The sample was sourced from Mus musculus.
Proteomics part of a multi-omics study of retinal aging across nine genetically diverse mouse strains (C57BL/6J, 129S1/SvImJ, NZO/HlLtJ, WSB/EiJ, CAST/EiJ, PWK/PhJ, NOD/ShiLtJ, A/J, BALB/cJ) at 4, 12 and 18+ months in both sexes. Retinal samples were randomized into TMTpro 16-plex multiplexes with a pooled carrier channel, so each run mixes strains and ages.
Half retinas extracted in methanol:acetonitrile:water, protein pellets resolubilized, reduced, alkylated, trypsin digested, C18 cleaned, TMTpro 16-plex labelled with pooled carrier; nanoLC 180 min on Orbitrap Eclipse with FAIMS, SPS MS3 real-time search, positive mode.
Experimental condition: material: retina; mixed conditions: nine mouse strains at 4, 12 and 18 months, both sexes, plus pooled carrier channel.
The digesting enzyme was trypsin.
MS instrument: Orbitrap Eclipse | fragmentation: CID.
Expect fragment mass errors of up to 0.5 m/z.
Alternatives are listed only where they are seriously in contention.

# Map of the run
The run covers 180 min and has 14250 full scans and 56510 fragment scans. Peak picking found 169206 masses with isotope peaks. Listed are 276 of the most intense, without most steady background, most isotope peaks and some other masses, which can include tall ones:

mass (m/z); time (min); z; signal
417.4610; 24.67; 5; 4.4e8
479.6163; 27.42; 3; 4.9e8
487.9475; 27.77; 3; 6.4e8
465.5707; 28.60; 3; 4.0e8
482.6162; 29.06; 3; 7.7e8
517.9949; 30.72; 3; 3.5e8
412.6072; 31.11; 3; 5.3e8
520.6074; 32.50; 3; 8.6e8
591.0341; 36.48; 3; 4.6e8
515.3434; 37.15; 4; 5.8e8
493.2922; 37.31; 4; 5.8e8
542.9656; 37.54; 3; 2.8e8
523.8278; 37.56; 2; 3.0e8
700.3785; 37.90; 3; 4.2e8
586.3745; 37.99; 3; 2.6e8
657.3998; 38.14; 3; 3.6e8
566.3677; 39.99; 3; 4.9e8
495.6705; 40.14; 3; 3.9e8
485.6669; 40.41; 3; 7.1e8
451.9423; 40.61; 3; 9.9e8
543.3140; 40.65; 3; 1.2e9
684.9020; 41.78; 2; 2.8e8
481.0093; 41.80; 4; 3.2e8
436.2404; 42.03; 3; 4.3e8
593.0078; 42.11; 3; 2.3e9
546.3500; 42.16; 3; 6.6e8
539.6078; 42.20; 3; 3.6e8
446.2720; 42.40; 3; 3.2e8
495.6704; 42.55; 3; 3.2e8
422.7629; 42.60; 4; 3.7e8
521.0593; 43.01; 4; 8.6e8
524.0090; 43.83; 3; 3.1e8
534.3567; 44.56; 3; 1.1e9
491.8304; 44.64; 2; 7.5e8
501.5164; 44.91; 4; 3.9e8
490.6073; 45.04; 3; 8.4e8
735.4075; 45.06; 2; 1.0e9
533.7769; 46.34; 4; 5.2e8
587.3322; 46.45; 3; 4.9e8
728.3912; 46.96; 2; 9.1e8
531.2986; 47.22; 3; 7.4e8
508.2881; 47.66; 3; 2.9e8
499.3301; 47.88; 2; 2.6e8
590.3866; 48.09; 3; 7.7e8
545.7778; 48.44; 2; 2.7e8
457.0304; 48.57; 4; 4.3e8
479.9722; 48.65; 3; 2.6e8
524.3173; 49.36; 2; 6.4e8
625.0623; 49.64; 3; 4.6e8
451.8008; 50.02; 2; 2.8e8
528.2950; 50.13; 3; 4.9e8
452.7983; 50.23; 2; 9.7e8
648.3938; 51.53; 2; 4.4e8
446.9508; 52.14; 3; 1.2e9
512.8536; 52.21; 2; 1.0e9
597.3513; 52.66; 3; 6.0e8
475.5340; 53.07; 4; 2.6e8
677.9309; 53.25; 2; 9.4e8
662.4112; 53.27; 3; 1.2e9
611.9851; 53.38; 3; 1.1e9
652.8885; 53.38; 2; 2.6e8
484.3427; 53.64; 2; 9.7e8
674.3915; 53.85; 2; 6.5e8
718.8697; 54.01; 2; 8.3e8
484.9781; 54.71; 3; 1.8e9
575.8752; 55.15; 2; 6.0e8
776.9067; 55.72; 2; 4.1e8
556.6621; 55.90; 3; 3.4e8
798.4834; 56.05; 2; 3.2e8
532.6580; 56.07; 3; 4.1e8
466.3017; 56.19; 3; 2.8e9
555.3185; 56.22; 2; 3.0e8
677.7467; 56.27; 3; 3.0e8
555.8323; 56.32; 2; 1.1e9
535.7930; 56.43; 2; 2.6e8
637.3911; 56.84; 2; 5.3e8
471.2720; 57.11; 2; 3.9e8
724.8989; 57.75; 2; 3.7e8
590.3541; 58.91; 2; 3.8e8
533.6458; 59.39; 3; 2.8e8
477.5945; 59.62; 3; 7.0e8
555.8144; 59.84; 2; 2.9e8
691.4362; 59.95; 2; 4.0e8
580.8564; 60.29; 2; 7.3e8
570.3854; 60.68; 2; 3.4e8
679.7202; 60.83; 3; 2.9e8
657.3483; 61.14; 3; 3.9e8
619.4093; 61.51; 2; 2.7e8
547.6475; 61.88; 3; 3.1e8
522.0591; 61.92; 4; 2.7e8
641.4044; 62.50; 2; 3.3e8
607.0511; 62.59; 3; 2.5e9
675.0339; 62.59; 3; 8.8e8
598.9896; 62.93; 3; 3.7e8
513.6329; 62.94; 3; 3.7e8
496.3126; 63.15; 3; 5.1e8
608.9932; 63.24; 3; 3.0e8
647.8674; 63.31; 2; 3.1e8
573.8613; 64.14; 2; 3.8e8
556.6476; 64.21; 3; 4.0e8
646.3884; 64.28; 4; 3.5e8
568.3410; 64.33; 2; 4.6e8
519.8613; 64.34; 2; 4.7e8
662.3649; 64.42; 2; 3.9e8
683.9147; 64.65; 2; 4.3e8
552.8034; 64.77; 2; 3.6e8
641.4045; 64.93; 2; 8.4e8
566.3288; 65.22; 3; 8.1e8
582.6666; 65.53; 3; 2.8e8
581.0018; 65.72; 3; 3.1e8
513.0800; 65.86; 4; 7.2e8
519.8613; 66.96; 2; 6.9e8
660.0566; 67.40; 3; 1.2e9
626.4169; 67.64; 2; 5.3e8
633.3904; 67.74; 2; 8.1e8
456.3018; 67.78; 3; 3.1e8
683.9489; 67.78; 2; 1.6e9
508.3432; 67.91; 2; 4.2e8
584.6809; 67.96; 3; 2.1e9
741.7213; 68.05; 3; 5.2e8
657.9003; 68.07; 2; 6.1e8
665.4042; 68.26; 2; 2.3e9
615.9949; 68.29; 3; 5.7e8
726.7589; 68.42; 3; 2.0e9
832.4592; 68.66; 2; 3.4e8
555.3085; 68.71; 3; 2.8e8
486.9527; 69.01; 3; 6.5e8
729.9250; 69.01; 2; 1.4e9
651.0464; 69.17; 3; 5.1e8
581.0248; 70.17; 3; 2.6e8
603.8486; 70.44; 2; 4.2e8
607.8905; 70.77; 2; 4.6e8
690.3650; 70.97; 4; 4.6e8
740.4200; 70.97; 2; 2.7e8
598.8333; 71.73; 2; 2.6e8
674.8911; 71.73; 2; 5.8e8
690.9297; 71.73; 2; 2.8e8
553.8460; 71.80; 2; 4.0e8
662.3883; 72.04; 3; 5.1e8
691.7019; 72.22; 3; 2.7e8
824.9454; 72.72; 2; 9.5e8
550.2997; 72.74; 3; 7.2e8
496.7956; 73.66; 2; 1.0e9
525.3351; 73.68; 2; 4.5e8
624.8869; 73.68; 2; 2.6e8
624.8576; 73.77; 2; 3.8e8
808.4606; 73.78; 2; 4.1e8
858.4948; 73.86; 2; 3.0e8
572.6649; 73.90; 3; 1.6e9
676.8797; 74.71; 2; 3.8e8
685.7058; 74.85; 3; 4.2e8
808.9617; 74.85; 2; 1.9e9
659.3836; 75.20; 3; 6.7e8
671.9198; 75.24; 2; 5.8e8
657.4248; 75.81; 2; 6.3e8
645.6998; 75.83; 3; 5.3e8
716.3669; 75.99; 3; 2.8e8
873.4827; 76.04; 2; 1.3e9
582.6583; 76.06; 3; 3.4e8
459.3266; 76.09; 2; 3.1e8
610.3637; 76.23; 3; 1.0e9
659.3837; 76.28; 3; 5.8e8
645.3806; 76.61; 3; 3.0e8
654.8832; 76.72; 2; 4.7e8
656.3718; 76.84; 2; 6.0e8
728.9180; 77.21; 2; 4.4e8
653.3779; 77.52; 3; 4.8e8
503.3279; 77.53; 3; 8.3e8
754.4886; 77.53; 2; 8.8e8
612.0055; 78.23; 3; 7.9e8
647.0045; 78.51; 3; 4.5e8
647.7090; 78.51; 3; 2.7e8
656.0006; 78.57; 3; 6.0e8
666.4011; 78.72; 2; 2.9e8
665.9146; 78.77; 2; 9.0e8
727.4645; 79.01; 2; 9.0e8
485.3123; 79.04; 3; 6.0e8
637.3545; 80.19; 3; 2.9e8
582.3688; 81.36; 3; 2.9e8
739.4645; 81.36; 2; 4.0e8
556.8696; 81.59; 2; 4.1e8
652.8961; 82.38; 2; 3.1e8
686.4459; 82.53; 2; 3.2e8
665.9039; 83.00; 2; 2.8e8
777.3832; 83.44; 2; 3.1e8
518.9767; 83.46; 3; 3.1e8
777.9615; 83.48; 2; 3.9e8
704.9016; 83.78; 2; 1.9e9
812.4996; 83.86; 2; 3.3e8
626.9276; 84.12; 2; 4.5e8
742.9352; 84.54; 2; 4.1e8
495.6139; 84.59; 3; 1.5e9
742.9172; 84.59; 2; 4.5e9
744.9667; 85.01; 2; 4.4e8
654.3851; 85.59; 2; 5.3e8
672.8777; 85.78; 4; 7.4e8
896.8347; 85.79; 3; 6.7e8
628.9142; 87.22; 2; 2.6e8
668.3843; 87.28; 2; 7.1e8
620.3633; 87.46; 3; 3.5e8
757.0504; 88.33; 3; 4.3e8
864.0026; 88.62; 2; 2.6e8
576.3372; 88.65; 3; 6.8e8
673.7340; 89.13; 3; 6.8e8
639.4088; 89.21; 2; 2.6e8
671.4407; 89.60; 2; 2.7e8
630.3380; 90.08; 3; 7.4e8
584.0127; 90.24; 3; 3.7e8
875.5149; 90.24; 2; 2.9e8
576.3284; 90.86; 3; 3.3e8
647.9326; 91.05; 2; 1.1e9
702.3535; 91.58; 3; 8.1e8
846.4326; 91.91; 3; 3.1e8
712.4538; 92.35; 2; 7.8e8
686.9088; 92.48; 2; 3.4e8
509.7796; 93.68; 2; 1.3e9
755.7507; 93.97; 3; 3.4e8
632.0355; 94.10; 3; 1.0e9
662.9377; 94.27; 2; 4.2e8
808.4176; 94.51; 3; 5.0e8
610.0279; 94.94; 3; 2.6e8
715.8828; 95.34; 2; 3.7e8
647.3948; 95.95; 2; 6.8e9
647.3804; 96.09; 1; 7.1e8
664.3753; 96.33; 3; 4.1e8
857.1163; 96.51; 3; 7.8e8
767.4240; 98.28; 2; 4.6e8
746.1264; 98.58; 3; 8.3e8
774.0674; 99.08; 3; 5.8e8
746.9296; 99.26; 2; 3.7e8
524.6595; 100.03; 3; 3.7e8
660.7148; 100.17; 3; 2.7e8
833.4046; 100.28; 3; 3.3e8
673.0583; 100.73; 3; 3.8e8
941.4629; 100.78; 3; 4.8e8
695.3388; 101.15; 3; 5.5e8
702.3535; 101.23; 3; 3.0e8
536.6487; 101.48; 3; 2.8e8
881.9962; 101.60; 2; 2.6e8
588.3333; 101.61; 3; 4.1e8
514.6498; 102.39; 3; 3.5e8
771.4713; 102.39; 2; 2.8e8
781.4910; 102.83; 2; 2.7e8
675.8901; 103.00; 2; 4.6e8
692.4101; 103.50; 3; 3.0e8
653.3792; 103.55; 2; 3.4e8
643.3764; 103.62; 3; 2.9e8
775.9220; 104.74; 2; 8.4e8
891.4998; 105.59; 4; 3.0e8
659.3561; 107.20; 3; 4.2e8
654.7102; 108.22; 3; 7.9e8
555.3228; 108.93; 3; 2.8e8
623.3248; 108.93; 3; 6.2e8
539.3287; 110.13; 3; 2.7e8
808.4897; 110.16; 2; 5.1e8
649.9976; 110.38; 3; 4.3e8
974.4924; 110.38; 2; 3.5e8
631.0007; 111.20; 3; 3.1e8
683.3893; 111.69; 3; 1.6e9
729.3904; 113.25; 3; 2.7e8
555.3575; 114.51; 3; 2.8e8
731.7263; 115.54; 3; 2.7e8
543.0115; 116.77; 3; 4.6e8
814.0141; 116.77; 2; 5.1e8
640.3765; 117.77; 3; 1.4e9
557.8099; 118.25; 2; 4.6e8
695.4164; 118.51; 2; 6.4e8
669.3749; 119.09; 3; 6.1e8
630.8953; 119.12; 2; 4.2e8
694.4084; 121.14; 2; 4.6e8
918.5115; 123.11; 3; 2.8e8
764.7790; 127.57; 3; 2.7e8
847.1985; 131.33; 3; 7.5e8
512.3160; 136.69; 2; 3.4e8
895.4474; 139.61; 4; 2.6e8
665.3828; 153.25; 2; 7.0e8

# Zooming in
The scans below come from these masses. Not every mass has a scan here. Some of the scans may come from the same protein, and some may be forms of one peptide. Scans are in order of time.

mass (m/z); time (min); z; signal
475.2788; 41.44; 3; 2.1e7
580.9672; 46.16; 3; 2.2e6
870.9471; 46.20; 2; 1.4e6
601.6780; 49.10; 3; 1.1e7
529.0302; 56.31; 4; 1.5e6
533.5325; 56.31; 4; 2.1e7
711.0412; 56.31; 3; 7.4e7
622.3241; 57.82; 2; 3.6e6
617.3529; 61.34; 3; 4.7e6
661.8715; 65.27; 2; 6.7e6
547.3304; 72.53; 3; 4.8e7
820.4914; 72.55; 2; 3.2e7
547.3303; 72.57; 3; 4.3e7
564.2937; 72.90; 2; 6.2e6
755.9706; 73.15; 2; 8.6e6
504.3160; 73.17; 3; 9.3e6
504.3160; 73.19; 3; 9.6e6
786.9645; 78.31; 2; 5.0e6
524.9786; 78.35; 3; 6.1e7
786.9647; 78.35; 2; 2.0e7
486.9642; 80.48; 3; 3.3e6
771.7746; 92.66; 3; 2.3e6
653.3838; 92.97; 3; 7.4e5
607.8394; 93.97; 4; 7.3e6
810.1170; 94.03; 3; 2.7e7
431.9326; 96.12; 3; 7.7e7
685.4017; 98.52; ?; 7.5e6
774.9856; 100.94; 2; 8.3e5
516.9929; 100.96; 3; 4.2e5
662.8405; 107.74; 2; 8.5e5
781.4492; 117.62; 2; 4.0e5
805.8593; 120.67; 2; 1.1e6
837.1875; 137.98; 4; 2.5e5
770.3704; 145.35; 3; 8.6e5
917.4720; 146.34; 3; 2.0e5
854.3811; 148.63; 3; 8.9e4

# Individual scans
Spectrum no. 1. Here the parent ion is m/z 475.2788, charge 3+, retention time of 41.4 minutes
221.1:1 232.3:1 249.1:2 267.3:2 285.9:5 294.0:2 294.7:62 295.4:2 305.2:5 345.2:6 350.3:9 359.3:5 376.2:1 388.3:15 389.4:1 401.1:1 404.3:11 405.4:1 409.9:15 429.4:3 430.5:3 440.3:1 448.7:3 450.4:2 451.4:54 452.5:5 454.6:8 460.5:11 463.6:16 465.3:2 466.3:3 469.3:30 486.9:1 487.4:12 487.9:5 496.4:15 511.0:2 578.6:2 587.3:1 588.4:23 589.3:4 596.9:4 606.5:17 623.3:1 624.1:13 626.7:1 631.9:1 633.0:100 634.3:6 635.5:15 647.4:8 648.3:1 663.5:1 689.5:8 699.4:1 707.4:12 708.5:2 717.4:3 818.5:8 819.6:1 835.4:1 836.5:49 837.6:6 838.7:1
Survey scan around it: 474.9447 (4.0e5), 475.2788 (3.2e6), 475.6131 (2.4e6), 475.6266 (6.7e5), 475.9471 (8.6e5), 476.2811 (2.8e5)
Ranking:
  (+304.21)-VAMTEHK(+304.21) - 95%
Protein: Sodium/potassium-transporting ATPase subunit alpha-3 (Atp1a3, Q6PIC6)
Annotation:
y2^2	294.7
y1	451.4
b5	836.5
p-H2O^3	469.3
y2	588.4
b3	606.5
y4^2 or b5-H2O^2	409.9
b6^2	487.4
b4	707.4
b1	404.3
y4	818.5
b4-H2O	689.5
b5 iso1	837.6
b4-H2O^2	345.2
y3^2	359.3
y1 iso1	452.5
y2 iso1	589.3
y3	717.4
y5-H2O^2	466.3
b4 iso1	708.5
b1 iso1	405.4
y4 iso1	819.6

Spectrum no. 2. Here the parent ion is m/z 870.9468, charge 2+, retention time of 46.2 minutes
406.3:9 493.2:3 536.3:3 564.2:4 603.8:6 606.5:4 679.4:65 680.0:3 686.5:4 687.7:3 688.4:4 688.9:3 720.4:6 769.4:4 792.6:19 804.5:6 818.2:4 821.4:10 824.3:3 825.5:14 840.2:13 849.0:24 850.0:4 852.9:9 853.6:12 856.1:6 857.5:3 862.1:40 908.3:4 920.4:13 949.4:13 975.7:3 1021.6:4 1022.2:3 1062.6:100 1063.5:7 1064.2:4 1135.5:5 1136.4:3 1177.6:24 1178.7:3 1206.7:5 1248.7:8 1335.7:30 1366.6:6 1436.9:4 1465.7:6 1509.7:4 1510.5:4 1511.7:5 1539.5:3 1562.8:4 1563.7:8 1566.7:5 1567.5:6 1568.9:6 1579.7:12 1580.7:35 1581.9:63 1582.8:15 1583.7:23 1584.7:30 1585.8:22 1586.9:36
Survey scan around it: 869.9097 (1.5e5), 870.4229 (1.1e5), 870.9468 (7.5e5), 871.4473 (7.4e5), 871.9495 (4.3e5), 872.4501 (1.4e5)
Ranking:
  (+304.21)-TSADLQTNAC(+57.02)VTR - 99%
Protein: Arsenite methyltransferase (As3mt, Q91WU5)
Annotation:
y9	1062.6
b4	679.4
p-H2O^2	862.1
y12	1335.7
y10	1177.6
b5	792.6
y8	949.4
b6	920.4
y7	821.4
b1	406.3
y11	1248.7
y9 iso1	1063.5
y6	720.4
b11	1465.7
b10	1366.6
y7-NH3	804.5
b8	1135.5
b9	1206.7
b12	1566.7
b7	1021.6
b8 iso1	1136.4
b2	493.2
a3	536.3

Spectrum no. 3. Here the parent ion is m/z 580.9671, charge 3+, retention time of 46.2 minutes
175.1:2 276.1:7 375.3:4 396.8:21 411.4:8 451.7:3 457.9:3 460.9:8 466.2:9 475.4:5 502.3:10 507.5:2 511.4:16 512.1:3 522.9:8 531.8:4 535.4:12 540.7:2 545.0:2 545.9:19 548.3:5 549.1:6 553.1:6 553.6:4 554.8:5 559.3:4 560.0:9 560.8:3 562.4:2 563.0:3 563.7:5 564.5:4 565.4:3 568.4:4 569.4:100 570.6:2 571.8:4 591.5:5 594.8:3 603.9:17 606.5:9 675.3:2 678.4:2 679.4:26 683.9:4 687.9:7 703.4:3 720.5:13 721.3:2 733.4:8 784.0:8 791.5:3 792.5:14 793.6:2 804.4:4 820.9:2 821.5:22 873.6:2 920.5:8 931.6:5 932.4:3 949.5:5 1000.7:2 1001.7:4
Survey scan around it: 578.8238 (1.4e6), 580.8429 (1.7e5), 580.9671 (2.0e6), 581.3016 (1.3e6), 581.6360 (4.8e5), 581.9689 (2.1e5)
The same neutral mass as scan 2, at another charge and at about the same time. Shared peaks include that scan's b4, b5, b6, y6, y7 and y8.
Ranking:
  (+304.21)-TSADLQTNAC(+57.02)VTR - 99%
Protein: Arsenite methyltransferase (As3mt, Q91WU5)
Annotation:
b4	679.4
y7	821.5
b5^2	396.8
b9^2	603.9
b7^2	511.4
b5	792.5
y6	720.5
y4	535.4
b7-H2O^2	502.3
y8-H2O^2	466.2
y5	606.5
y9-H2O^2	522.9
b11^2	733.4
y7^2	411.4
b6^2	460.9
b6	920.5
b12^2	784.0
y2	276.1
y8	949.5
y9^2	531.8
b8^2	568.4
y3	375.3
b10^2	683.9
y1	175.1
b5 iso1	793.6

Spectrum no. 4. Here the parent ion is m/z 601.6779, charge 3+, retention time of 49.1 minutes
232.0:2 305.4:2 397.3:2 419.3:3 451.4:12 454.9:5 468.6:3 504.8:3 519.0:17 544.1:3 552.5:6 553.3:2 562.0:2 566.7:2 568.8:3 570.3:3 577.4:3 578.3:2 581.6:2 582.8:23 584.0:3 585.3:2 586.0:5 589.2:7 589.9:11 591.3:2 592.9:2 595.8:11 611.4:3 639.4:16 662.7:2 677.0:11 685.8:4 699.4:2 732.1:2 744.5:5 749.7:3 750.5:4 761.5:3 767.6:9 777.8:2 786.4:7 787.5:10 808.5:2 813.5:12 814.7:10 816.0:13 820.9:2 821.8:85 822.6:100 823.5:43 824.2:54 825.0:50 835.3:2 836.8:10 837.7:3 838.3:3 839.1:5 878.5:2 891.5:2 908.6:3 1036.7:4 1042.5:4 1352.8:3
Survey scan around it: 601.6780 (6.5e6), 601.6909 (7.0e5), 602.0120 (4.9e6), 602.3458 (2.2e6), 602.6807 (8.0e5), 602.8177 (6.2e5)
Ranking:
  (+304.21)-RNSVFQQGMK(+304.21) - 99%
Protein: Sodium/potassium-transporting ATPase subunit alpha-3 (Atp1a3, Q6PIC6) (or a close relative)
Annotation:
b7^2	582.8
b6^2	519.0
y3	639.4
y1	451.4
b9^2	677.0
p-H2O^3	595.8
y4	767.6
b5^2	454.9
b4-NH3	744.5
b6	1036.7
y6	1042.5
y4-NH3	750.5
b8^2	611.4
b5	908.6
b4	761.5
b9	1352.8
y5-NH3	878.5

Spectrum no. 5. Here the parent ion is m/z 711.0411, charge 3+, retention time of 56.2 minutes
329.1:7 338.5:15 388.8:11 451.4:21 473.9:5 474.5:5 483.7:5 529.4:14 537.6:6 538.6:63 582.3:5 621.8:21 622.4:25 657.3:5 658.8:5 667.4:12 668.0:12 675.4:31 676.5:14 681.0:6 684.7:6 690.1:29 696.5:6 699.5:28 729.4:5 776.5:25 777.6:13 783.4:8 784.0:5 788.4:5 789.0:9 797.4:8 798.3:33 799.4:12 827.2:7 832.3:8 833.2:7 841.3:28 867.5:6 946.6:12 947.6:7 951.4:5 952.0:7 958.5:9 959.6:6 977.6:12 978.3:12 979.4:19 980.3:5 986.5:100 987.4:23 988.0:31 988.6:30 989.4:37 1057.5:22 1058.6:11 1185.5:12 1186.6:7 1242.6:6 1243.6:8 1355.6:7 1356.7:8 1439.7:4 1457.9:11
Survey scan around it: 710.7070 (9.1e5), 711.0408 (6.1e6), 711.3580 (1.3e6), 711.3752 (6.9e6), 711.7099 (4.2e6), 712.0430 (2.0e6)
Ranking:
  (+304.21)-YNTDC(+57.02)VQGLTHSK(+304.21) - 99%
Protein: Sodium/potassium-transporting ATPase subunit alpha-3 (Atp1a3, Q6PIC6)
Annotation:
b4	798.3
y3	675.4
b12^2	841.3
y4	776.5
b6	1057.5
y1	451.4
b8^2	621.8
y3^2	338.5
y3 iso1	676.5
b6^2	529.4
y4 iso1	777.6
y6	946.6
b4 iso1	799.4
b7	1185.5
y9^2	667.4
y4^2	388.8
b6 iso1	1058.6
b5	958.5
b11^2	797.4
b9	1355.6
b7 iso1	1186.6
y6 iso1	947.6
b5 iso1	959.6
b8	1242.6
b11-H2O^2	788.4
y6^2	473.9
b2	582.3
y3-H2O	657.3
b10-NH3	1439.7

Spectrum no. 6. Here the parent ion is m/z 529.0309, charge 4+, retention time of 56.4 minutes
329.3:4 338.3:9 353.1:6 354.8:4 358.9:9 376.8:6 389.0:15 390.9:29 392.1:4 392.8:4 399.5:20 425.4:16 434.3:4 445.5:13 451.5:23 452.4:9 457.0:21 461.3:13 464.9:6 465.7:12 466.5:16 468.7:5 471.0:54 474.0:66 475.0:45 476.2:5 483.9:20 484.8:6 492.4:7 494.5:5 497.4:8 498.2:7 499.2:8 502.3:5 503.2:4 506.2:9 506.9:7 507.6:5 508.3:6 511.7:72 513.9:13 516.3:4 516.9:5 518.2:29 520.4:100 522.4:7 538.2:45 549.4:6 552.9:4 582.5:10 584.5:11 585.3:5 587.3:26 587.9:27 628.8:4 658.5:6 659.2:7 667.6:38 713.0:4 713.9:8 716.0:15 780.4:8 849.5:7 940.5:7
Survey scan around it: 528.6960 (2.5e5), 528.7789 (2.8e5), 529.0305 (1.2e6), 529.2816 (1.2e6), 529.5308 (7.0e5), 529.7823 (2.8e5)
Compared with scan 5, this peptide measures about 18.01 Da lighter. The peaks in common include that scan's b2, y1, y3^2, y4^2, y6^2 and y9^2. Moved by the same mass, divided by the ion's charge: scan 5's b4 to 780.4, b5 to 940.5, b6^2 to 520.4.
Ranking:
  (+304.21)-YNTD(-18.01)C(+57.02)VQGLTHSK(+304.21) - 70%
  (+304.21)-YNT(-18.01)DC(+57.02)VQGLTHSK(+304.21) - 20%
Protein: Sodium/potassium-transporting ATPase subunit alpha-3 (Atp1a3, Q6PIC6)
Annotation for the leading candidate:
b6^2	520.4
y11^3 or b6-H2O^2	511.7
y6^2	474.0
b5^2	471.0
y7^2 or y2	538.2
y9^2	667.6
y8^2	587.3
y1	451.5
y4^2	389.0
y10^2	716.0
y5^2 or y9^3	445.5
b7^2	584.5
b2	582.5
y1 iso1	452.4
y3^2	338.3
b4	780.4
b5	940.5

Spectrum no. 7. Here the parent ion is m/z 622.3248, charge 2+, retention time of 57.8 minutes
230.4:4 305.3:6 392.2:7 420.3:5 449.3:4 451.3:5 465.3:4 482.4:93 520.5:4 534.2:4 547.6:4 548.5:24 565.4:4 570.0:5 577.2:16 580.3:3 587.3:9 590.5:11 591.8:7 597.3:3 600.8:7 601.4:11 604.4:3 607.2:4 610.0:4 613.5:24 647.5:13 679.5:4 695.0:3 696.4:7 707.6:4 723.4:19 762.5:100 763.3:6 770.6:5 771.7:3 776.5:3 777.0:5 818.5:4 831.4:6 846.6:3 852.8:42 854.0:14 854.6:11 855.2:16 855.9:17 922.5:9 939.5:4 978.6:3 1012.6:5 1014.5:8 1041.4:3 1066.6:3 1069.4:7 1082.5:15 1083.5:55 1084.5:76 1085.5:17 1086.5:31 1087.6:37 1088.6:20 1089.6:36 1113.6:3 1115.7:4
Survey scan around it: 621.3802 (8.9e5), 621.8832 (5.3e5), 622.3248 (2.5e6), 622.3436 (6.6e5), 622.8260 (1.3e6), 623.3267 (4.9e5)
Ranking:
  (+304.21)-SGVVDC(+57.02)FR - 99%
Protein: Electrogenic aspartate/glutamate antiporter SLC25A12, mitochondrial (Slc25a12, Q8BH59)
Annotation:
b5	762.5
y3	482.4
y7	852.8
p-H2O^2	613.5
b3	548.5
y7 iso1	854.0
b4	647.5
b6	922.5
b1	392.2
y5	696.4
y2-NH3	305.3
y3-NH3	465.3
b2	449.3
a3	520.5
y4-NH3	580.3
y4	597.3

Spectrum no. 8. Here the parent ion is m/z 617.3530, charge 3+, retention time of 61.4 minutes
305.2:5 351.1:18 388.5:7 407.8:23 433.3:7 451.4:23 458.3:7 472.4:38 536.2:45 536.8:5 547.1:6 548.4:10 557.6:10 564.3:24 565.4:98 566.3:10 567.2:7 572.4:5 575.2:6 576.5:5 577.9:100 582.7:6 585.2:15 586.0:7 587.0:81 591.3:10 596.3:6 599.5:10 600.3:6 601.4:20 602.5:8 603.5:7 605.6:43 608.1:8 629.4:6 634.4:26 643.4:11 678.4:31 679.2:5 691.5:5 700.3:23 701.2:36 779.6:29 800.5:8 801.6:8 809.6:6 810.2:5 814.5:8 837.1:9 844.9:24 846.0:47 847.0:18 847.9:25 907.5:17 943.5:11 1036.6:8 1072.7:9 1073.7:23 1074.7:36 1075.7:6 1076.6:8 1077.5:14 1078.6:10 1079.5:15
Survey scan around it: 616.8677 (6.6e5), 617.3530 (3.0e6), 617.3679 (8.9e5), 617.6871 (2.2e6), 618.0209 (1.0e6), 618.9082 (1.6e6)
Ranking:
  (+304.21)-MQHLEQTLNK(+304.21) - 99%
Protein: Alpha-1-antitrypsin 1-2 (Serpina1b, P22599) (or a close relative)
Annotation:
b7-H2O^2	577.9
y2	565.4
b7^2	587.0
b6^2 or a2	536.2
b5^2 or y9^3	472.4
b3	701.2
y3	678.4
y4	779.6
b8-H2O^2	634.4
b2	564.3
y1	451.4
b9^2	700.3
b4^2	407.8
b3^2	351.1
y5	907.5
b8^2	643.4
b5	943.5
y2 iso1	566.3
b4	814.5
y6	1036.6
y1-H2O	433.3
y3 iso1	679.2
b9-H2O^2	691.5

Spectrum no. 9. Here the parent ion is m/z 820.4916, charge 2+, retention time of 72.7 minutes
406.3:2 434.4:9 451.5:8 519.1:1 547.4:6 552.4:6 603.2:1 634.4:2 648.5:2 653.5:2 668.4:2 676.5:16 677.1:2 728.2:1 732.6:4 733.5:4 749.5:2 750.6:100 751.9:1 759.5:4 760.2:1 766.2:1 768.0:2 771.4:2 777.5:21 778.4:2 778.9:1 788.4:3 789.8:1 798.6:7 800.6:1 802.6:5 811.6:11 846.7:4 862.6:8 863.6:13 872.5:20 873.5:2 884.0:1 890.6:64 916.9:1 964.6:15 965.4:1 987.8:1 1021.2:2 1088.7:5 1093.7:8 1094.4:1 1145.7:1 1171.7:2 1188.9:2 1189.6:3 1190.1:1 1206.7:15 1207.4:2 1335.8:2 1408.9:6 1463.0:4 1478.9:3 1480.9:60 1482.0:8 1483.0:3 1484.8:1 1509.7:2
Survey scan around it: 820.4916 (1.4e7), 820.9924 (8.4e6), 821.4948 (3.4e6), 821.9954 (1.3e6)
Ranking:
  (+304.21)-ELETLPTTK(+304.21) - 99%
Protein: Beta-A3/A1 crystallin protein (Cryba1, Q9QXC6)
Annotation:
y4	750.6
b5	890.6
b4	777.5
b5-H2O	872.5
b3	676.5
y8	1206.7
y6	964.6
y5	863.6
p-H2O^2	811.6
b1	434.4
y1	451.5
y7	1093.7
a5	862.6
b2	547.4
y2	552.4
b7	1088.7
b4-H2O	759.5
y4-H2O	732.6
y5-NH3	846.7
y3	653.5
b4 iso1	778.4
b5-H2O iso1	873.5

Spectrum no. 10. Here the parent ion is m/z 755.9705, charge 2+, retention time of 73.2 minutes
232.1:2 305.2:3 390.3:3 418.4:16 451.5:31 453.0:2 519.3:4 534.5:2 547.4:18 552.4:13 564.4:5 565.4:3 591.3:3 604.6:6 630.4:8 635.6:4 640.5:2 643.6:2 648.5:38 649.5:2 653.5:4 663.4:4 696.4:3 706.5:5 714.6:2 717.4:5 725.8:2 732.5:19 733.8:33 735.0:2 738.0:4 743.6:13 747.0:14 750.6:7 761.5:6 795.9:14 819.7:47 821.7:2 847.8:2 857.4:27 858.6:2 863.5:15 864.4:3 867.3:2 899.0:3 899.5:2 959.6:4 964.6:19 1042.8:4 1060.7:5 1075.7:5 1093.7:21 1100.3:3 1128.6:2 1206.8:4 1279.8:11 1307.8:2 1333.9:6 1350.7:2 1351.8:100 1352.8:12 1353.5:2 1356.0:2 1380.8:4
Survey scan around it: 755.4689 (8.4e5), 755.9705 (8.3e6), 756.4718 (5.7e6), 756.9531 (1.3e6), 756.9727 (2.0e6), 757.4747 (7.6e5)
Compared with scan 9, the neutral mass is about 129.04 Da lighter. The peaks in common include that scan's y1, y2, y3, y4, y5, y6 and y7. Moved by the same mass: scan 9's b2 to 418.4 (b1 here), b3 to 547.4 (b2 here), b4 to 648.5 (b3 here), b5 to 761.5 (b4 here), b7 to 959.6 (b6 here).
Ranking:
  (+304.21)-LETLPTTK(+304.21) - 99%
Protein: Beta-A3/A1 crystallin protein (Cryba1, Q9QXC6)
Annotation:
b3	648.5
y1	451.5
y7	1093.7
y4-H2O	732.5
y6	964.6
b2	547.4
b1	418.4
y5	863.5
p-H2O^2	747.0
y2	552.4
b4-H2O	743.6
b3-H2O	630.4
y4	750.6
b4	761.5
y7-H2O	1075.7
b7	1060.7
y3	653.5
b7-H2O	1042.8
a2	519.3
b6	959.6
a1	390.3
y5 iso1	864.4
y2-H2O	534.5
b5	858.6
b3 iso1	649.5

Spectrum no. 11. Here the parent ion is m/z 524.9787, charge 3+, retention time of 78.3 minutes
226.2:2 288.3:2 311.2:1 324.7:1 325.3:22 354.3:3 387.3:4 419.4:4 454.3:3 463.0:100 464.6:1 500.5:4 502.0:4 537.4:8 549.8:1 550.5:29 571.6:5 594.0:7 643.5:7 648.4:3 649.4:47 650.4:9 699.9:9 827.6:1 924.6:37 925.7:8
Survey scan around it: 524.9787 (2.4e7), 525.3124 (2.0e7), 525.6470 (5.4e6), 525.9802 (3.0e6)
Ranking:
  (+304.21)-NMVPQQALVIR - 99%
Protein: Sodium/potassium-transporting ATPase subunit alpha-3 (Atp1a3, Q6PIC6) (or a close relative)
Annotation:
y8^2	463.0
b3	649.4
y8	924.6
b2	550.5
b3^2	325.3
b10^2	699.9
b3 iso1	650.4
b7^2	537.4
y8 iso1	925.7
b8^2	594.0
b9^2	643.5
y5	571.6
y3	387.3
y4	500.5
b1	419.4
b6^2	502.0
y2	288.3
y7	827.6

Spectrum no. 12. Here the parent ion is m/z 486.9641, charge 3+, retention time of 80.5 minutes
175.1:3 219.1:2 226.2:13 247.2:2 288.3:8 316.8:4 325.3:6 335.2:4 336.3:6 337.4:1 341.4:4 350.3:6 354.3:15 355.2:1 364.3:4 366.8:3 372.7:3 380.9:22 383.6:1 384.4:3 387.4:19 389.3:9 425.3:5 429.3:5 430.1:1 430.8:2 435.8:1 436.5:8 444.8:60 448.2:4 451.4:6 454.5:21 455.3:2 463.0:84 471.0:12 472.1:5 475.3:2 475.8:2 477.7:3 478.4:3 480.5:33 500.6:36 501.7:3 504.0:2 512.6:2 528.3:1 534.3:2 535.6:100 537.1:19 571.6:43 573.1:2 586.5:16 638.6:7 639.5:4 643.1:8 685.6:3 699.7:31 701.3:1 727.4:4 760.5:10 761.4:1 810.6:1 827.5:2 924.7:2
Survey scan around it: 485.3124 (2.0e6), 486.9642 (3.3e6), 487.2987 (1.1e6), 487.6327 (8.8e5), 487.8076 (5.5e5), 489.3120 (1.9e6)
Against scan 11, this peptide measures about 114.04 Da lighter. Shared peaks include that scan's y3, y4, y5 and y8^2. Shifted by that mass, divided by the ion's charge: scan 11's b2 to 436.5 (b1 here), b3 to 535.6 (b2 here), b6^2 to 444.8 (b5^2 here), b7^2 to 480.5 (b6^2 here), b8^2 to 537.1 (b7^2 here).
Ranking:
  (+304.21)-MVPQQALVIR - 99%
Protein: Sodium/potassium-transporting ATPase subunit alpha-3 (Atp1a3, Q6PIC6) (or a close relative)
Annotation:
b2	535.6
y8^2	463.0
b5^2	444.8
y5	571.6
y4	500.6
b6^2	480.5
y6	699.7
b4^2	380.9
y3	387.4
b7^2	537.1
b8^2	586.5
b4	760.5
b9^2	643.1
b1	436.5
y4 iso1	501.7
y9^2	512.6
b4 iso1	761.4

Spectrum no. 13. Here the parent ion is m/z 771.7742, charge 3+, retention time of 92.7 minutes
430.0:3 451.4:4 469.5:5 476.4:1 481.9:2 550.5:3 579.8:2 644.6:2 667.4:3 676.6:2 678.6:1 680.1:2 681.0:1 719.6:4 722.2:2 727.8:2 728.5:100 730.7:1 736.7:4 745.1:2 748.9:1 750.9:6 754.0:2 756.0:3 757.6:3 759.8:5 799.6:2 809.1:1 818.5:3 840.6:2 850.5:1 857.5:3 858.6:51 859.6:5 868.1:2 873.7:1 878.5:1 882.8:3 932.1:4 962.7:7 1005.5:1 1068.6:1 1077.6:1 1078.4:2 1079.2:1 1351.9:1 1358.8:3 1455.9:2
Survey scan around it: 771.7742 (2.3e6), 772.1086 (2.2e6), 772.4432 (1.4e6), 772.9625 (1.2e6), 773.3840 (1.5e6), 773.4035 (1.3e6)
Ranking:
  (+304.21)-GPNALTPPPTTPEWVK(+304.21) - 99%
Protein: Sodium/potassium-transporting ATPase subunit alpha-3 (Atp1a3, Q6PIC6) (or a close relative)
Annotation:
y10^2	728.5
b6	858.6
y5	962.7
b6 iso1	859.6
b15^2	932.1
y1	451.4
b5	757.6
b14^2	882.8
b11-H2O^2	667.4
y9	1358.8
y2	550.5
y9^2	680.1
b11^2	676.6
y10	1455.9
b11	1351.9

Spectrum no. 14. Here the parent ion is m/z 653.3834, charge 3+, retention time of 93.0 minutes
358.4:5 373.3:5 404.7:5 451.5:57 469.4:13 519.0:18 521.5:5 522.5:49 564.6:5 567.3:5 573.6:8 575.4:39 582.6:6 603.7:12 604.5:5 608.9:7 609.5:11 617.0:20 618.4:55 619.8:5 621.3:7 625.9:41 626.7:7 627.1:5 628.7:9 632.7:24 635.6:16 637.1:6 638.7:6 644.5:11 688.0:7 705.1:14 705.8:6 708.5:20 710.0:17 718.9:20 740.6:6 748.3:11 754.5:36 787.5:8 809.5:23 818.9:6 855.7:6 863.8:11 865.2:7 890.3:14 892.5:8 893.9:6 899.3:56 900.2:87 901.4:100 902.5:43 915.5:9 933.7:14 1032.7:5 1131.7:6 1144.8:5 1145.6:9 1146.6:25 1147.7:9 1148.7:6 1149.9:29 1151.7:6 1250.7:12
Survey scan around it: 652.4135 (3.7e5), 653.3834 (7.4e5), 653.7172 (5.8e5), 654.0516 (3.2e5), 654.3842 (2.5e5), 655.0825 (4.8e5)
Ranking:
  (+304.21)-ARFEEVLTWAK(+304.21) - 99%
Protein: Microtubule-actin cross-linking factor 1, isoforms 1/2/3/4 (Macf1, Q9QXZ0)
Annotation:
y1	451.5
y2	522.5
b8^2	625.9
b7^2	575.4
b10^2	754.5
y4	809.5
b8-H2O^2	617.0
y3	708.5
b9^2	718.9
b6^2	519.0
b9-H2O^2	710.0
y9-H2O^2	705.1
b5^2	469.4
b8	1250.7

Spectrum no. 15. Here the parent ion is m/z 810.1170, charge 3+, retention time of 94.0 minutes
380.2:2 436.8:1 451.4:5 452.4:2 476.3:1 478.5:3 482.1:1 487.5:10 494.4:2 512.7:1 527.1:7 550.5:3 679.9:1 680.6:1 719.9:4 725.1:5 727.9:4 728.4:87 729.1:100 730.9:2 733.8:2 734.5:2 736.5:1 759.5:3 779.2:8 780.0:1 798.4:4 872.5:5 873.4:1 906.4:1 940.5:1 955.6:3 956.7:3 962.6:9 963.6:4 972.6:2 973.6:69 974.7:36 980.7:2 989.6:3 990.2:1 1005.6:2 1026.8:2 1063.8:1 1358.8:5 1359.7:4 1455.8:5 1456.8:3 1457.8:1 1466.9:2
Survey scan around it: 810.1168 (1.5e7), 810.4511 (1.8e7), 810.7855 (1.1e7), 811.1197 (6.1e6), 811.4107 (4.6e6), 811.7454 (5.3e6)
Relative to scan 13, the neutral mass is about 115.03 Da heavier. Shared peaks include scan 13's y1, y2, y5, y9, y10 and y10^2. Moved by the same mass, divided by the ion's charge: scan 13's b5 to 872.5 (b6 here), b6 to 973.6 (b7 here), b11 to 1466.9 (b12 here), b11^2 to 733.8 (b12^2 here), b15^2 to 989.6 (b16^2 here).
Ranking:
  (+304.21)-DGPNALTPPPTTPEWVK(+304.21) - 99%
Protein: Sodium/potassium-transporting ATPase subunit alpha-3 (Atp1a3, Q6PIC6) (or a close relative)
Annotation:
y10^2	728.4
b7	973.6
b7 iso1	974.7
b7^2	487.5
y5	962.6
y11^2	779.2
b12-H2O^2	725.1
y1	451.4
b6	872.5
y10	1455.8
y9	1358.8
y9 iso1	1359.7
y5 iso1	963.6
b16^2	989.6
y10 iso1	1456.8
b5	759.5
b7-NH3	956.7
y2	550.5
b7-H2O	955.6
b5^2	380.2
b12^2	733.8
y1 iso1	452.4
b12	1466.9
b6 iso1	873.4

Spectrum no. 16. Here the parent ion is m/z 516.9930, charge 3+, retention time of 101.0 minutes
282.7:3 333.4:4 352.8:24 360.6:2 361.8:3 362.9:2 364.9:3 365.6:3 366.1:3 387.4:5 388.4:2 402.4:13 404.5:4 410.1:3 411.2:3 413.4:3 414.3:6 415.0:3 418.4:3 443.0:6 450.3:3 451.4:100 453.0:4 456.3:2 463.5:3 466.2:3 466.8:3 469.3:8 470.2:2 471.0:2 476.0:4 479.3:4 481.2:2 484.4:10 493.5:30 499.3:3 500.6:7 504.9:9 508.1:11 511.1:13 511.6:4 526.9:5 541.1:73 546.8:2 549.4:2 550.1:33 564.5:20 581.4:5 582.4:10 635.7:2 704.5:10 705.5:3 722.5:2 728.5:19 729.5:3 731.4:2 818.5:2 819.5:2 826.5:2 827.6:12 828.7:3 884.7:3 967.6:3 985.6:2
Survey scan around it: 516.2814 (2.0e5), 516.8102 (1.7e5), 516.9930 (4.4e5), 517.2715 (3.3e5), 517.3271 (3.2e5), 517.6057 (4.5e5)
Ranking:
  (+304.21)-YIFVGTLK(+304.21) - 99%
Protein: OTU domain-containing protein 7B (Otud7b, B2RUR8)
Annotation:
y1	451.4
b7-H2O^2 or y7^2	541.1
b7^2	550.1
b6^2	493.5
y4-H2O^2	352.8
y2	564.5
b3	728.5
y5-H2O^2	402.4
p-H2O^3	511.1
b4	827.6
b6-H2O^2	484.4
b2	581.4
b6-H2O	967.6
b3 iso1	729.5
b4 iso1	828.7
y4^2	361.8
b5	884.7
b6	985.6
y4	722.5

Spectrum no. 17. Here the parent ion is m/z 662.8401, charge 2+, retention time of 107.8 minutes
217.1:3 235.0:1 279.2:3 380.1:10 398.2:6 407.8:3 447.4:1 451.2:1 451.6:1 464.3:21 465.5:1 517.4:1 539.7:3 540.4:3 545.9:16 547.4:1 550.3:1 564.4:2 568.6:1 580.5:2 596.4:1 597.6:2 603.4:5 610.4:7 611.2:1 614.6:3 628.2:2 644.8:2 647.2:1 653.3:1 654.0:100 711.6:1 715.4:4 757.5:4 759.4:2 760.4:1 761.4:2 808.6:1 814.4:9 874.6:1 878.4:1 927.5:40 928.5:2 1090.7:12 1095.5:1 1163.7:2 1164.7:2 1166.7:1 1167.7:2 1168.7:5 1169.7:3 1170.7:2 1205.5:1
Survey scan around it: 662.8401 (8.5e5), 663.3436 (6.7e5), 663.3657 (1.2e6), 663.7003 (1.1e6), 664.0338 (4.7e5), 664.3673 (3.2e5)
Ranking:
  (+304.21)-AAYFGIYDT - 99%
Protein: ADP/ATP translocase 2 (Slc25a5, P51881)
Annotation:
p-H2O^2	654.0
b6	927.5
b7	1090.7
y3-H2O	380.1
b5	814.4
b3	610.4
y3	398.2
y6	715.4
b4	757.5
y2-H2O	217.1
b6 iso1	928.5
b3 iso1	611.2

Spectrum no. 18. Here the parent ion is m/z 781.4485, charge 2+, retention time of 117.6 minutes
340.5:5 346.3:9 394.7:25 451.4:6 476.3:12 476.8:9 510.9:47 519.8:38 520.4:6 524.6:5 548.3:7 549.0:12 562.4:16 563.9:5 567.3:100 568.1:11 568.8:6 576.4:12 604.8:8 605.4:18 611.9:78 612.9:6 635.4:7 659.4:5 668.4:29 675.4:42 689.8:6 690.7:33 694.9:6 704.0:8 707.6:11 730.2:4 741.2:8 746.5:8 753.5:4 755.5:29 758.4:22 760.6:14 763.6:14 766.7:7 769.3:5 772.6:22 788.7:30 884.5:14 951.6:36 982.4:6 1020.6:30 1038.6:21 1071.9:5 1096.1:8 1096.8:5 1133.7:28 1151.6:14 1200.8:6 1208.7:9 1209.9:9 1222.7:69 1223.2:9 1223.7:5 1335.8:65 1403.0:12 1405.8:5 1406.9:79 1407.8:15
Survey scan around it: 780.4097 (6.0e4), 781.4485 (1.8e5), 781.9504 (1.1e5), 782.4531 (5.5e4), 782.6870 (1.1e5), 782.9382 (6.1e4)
Ranking:
  (+304.21)-GAEILYSLALAH - 99%
Protein: Alpha-mannosidase 2x (Man2a2, Q8BRK9)
Annotation:
b11	1406.9
b9	1222.7
b10	1335.8
b4	675.4
b6	951.6
b5	788.7
b7-H2O	1020.6
b8-H2O	1133.7
p-H2O^2	772.6
b7	1038.6
b3	562.4
b11 iso1	1407.8
b8	1151.6
y11	1200.8

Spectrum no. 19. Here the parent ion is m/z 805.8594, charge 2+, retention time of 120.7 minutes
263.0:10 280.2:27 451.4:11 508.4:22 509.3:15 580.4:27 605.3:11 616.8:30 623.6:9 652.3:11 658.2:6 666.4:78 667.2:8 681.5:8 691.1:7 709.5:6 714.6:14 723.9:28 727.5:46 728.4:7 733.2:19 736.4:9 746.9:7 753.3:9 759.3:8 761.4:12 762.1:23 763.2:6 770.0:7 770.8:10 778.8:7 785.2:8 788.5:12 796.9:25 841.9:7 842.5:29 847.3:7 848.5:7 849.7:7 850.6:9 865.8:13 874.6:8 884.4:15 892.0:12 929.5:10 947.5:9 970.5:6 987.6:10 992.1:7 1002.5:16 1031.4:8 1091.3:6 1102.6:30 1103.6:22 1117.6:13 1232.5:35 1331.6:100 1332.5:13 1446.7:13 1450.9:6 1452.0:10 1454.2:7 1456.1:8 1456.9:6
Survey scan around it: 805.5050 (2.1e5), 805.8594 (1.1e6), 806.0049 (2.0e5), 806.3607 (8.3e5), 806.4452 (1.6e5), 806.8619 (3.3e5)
Ranking:
  (+304.21)-GFAFDC(+57.02)DDVNF - 99%
Protein: Sodium/potassium-transporting ATPase subunit alpha-3 (Atp1a3, Q6PIC6)
Annotation:
b9	1331.6
b4	727.5
b8	1232.5
y9	1102.6
b5	842.5
y2	280.2
b3	580.4
p-H2O^2	796.9
y9 iso1	1103.6
b6	1002.5
b2	509.3
y7	884.4
b9 iso1	1332.5
b7	1117.6
y8	1031.4
b4 iso1	728.4
b4-H2O	709.5

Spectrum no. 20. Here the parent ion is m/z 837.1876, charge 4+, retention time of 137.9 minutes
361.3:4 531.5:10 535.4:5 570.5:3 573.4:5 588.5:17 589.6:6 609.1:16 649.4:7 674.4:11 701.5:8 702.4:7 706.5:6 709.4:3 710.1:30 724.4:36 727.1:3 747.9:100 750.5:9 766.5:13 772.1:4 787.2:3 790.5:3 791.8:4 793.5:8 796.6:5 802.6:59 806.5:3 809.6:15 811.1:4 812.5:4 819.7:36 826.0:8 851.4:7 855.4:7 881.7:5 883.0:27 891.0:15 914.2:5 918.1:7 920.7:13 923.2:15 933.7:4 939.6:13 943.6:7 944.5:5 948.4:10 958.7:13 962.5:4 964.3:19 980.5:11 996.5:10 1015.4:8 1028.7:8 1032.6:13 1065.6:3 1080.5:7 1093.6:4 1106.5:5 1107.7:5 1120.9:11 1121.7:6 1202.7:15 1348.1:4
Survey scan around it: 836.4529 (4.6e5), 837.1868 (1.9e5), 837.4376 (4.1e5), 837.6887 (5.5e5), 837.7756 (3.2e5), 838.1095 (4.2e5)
Ranking:
  (+304.21)-QPLDEEMK(+304.21)EAFQNAYLELGGLGER - 99%
Protein: Sodium/potassium-transporting ATPase subunit alpha-3 (Atp1a3, Q6PIC6)
Annotation:
y15^2	819.7
b11^2	964.3
y6	588.5
b10^2	891.0
y22^3	939.6
b14^2	1120.9
y5	531.5
y7	701.5
y9	943.6
y6 iso1	589.6
y10	1106.5
y9 iso1	944.5
y3	361.3
y8-H2O	812.5
b8^2	790.5

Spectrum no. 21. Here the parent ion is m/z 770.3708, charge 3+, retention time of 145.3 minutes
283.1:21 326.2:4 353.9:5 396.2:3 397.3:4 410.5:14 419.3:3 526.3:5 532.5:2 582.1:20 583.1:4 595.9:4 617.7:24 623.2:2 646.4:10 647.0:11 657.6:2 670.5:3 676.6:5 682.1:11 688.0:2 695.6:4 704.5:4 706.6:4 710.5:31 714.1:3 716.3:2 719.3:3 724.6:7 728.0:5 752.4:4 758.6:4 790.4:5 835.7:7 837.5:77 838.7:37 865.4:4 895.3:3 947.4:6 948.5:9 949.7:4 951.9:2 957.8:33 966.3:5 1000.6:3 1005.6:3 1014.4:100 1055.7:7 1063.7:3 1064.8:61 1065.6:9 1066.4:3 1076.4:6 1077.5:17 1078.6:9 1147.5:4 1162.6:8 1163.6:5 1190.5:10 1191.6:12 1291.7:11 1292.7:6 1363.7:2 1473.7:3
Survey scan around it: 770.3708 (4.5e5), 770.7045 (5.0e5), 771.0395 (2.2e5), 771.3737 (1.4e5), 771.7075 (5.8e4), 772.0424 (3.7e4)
Ranking:
  (+304.21)-GNFTLPEVAEC(+57.02)FDEITY - 99%
Protein: Heterogeneous nuclear ribonucleoprotein U (Hnrnpu, Q8VEK3)
Annotation:
b15^2	1014.4
b5	837.5
b16^2	1064.8
b5 iso1	838.7
b14^2	957.8
b9^2	617.7
y2	283.1
b8^2	582.1
b10^2	682.1
b14-H2O^2	948.5
b8	1162.6
y7	947.4
y8	1076.4
b8 iso1	1163.6
y9	1147.5
b7	1063.7
y3	396.2

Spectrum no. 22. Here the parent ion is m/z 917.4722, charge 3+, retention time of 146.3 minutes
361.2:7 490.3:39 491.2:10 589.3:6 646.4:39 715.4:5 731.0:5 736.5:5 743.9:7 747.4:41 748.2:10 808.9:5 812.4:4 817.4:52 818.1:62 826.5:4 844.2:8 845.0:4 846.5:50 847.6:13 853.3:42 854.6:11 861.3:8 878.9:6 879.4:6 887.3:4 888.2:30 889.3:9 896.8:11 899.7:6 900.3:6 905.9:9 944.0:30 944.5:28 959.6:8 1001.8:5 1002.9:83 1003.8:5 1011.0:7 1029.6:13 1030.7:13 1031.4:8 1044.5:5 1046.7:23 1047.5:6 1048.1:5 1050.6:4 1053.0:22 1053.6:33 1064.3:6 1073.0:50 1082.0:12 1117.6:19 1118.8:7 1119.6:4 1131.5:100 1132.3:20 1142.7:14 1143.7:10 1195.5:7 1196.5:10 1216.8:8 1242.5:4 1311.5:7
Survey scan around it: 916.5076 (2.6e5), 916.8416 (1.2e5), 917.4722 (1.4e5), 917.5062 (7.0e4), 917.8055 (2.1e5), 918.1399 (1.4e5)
Ranking:
  (+304.21)-QAAD(-18.01)MILLDDNFASIVTGVEEGR - 65%
  (+304.21)-QAADMILLD(-18.01)DNFASIVTGVEEGR - 5%
  (+304.21)-QAADMILLDD(-18.01)NFASIVTGVEEGR - 5%
Protein: Sodium/potassium-transporting ATPase subunit alpha-3 (Atp1a3, Q6PIC6) (or a close relative), if the peptide is right
Annotation for the leading candidate:
b19^2	1131.5
b16^2	1002.9
b12^2	817.4
y8	846.5
b13^2	853.3
y7	747.4
y6	646.4
y4	490.3
b15-H2O^2	944.0
y10	1046.7
b17^2	1053.0
y11	1117.6
b8	1142.7
y8 iso1	847.6
b7	1029.6
b18^2	1082.0
b14^2	896.8
y4 iso1	491.2
b8 iso1	1143.7
y9	959.6
y16^2	861.3
b11^2	743.9
y3	361.2
y11 iso1	1118.8
y5	589.3
y10 iso1	1047.5

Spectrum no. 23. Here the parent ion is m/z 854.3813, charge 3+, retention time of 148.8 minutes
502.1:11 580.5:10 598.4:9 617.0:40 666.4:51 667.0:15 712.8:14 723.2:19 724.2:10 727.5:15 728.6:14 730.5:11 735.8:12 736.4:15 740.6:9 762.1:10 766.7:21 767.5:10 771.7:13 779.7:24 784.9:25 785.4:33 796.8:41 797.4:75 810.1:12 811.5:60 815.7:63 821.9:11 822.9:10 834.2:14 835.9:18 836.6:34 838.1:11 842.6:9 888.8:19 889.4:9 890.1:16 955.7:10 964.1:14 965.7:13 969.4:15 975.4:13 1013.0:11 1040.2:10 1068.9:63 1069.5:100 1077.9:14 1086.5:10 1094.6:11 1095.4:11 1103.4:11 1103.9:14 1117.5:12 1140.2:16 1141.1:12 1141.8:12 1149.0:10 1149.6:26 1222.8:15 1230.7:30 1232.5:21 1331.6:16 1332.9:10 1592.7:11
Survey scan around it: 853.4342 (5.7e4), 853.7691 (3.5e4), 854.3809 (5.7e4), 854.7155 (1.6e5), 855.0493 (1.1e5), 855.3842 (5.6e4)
Compared with scan 19, this peptide measures about 950.42 Da heavier. The peaks in common include scan 19's b3, b4, b5, b7, b8 and b9. Shifted by that mass: scan 19's y2 to 1230.7 (y10 here).
Ranking:
  (+304.21)-GFAFDC(+57.02)DDVNFTTDNLC(+57.02)FV - 90%
Protein: Sodium/potassium-transporting ATPase subunit alpha-3 (Atp1a3, Q6PIC6)
Annotation:
b16^2	1068.9
b9^2	666.4
b11^2	796.8
b8^2	617.0
y10	1230.7
b8	1232.5
b10^2	723.2
b17-H2O^2	1140.2
b9	1331.6
y8	969.4
b4	727.5
b18^2	1222.8
b7	1117.5
b11	1592.7
b17^2	1149.0
b3	580.5
b5	842.6

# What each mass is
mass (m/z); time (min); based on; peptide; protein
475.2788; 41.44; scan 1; (+304.21)-VAMTEHK(+304.21); Atp1a3
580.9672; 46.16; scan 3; (+304.21)-TSADLQTNAC(+57.02)VTR; As3mt
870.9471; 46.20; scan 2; (+304.21)-TSADLQTNAC(+57.02)VTR; As3mt
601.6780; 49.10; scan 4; (+304.21)-RNSVFQQGMK(+304.21); Atp1a3 (or a close relative)
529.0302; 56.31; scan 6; (+304.21)-YNTD(-18.01)C(+57.02)VQGLTHSK(+304.21) (site uncertain); Atp1a3
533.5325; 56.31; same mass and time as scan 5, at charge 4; (+304.21)-YNTDC(+57.02)VQGLTHSK(+304.21); Atp1a3
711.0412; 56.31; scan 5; (+304.21)-YNTDC(+57.02)VQGLTHSK(+304.21); Atp1a3
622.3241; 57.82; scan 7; (+304.21)-SGVVDC(+57.02)FR; Slc25a12
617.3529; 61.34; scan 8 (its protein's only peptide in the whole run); (+304.21)-MQHLEQTLNK(+304.21); Serpina1b (or a close relative) (rests on one peptide)
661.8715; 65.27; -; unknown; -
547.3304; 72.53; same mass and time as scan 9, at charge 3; (+304.21)-ELETLPTTK(+304.21); Cryba1
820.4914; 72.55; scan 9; (+304.21)-ELETLPTTK(+304.21); Cryba1
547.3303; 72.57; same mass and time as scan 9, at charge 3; (+304.21)-ELETLPTTK(+304.21); Cryba1
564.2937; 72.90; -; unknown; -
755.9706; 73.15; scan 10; (+304.21)-LETLPTTK(+304.21); Cryba1
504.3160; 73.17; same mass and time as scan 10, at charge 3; (+304.21)-LETLPTTK(+304.21); Cryba1
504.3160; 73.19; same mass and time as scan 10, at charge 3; (+304.21)-LETLPTTK(+304.21); Cryba1
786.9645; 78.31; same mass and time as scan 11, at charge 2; (+304.21)-NMVPQQALVIR; Atp1a3 (or a close relative)
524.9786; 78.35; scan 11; (+304.21)-NMVPQQALVIR; Atp1a3 (or a close relative)
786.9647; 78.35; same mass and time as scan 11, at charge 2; (+304.21)-NMVPQQALVIR; Atp1a3 (or a close relative)
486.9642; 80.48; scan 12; (+304.21)-MVPQQALVIR; Atp1a3 (or a close relative)
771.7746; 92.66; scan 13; (+304.21)-GPNALTPPPTTPEWVK(+304.21); Atp1a3 (or a close relative)
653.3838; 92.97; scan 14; (+304.21)-ARFEEVLTWAK(+304.21); Macf1
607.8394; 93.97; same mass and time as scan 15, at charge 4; (+304.21)-DGPNALTPPPTTPEWVK(+304.21); Atp1a3 (or a close relative)
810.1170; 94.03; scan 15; (+304.21)-DGPNALTPPPTTPEWVK(+304.21); Atp1a3 (or a close relative)
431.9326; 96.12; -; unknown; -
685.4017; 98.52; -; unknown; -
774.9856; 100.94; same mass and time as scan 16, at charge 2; (+304.21)-YIFVGTLK(+304.21); Otud7b
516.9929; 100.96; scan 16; (+304.21)-YIFVGTLK(+304.21); Otud7b
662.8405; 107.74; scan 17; (+304.21)-AAYFGIYDT; Slc25a5
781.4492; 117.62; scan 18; (+304.21)-GAEILYSLALAH; Man2a2
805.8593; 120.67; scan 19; (+304.21)-GFAFDC(+57.02)DDVNF; Atp1a3
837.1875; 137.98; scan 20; (+304.21)-QPLDEEMK(+304.21)EAFQNAYLELGGLGER; Atp1a3
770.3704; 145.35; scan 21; (+304.21)-GNFTLPEVAEC(+57.02)FDEITY; Hnrnpu
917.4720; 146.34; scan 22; (+304.21)-QAAD(-18.01)MILLDDNFASIVTGVEEGR (uncertain); Atp1a3 (or a close relative), if the peptide is right
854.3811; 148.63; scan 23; (+304.21)-GFAFDC(+57.02)DDVNFTTDNLC(+57.02)FV; Atp1a3

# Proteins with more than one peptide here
- Scans 1, 4, 5, 6, 11, 12, 13, 15, 19, 20 and 23: 10 peptides of Sodium/potassium-transporting ATPase subunit alpha-3 (Atp1a3, Q6PIC6). These scans cover residues 29-35, 45-57, 65-81, 153-163, 518-541, 558-576 and 931-940 of its 1013 residues. 5 of the peptides could also come from a close relative. Scan 22 may belong here too.
- Scans 9 and 10: 2 peptides of Beta-A3/A1 crystallin protein (Cryba1, Q9QXC6). These scans cover residues 9-17 of its 215 residues.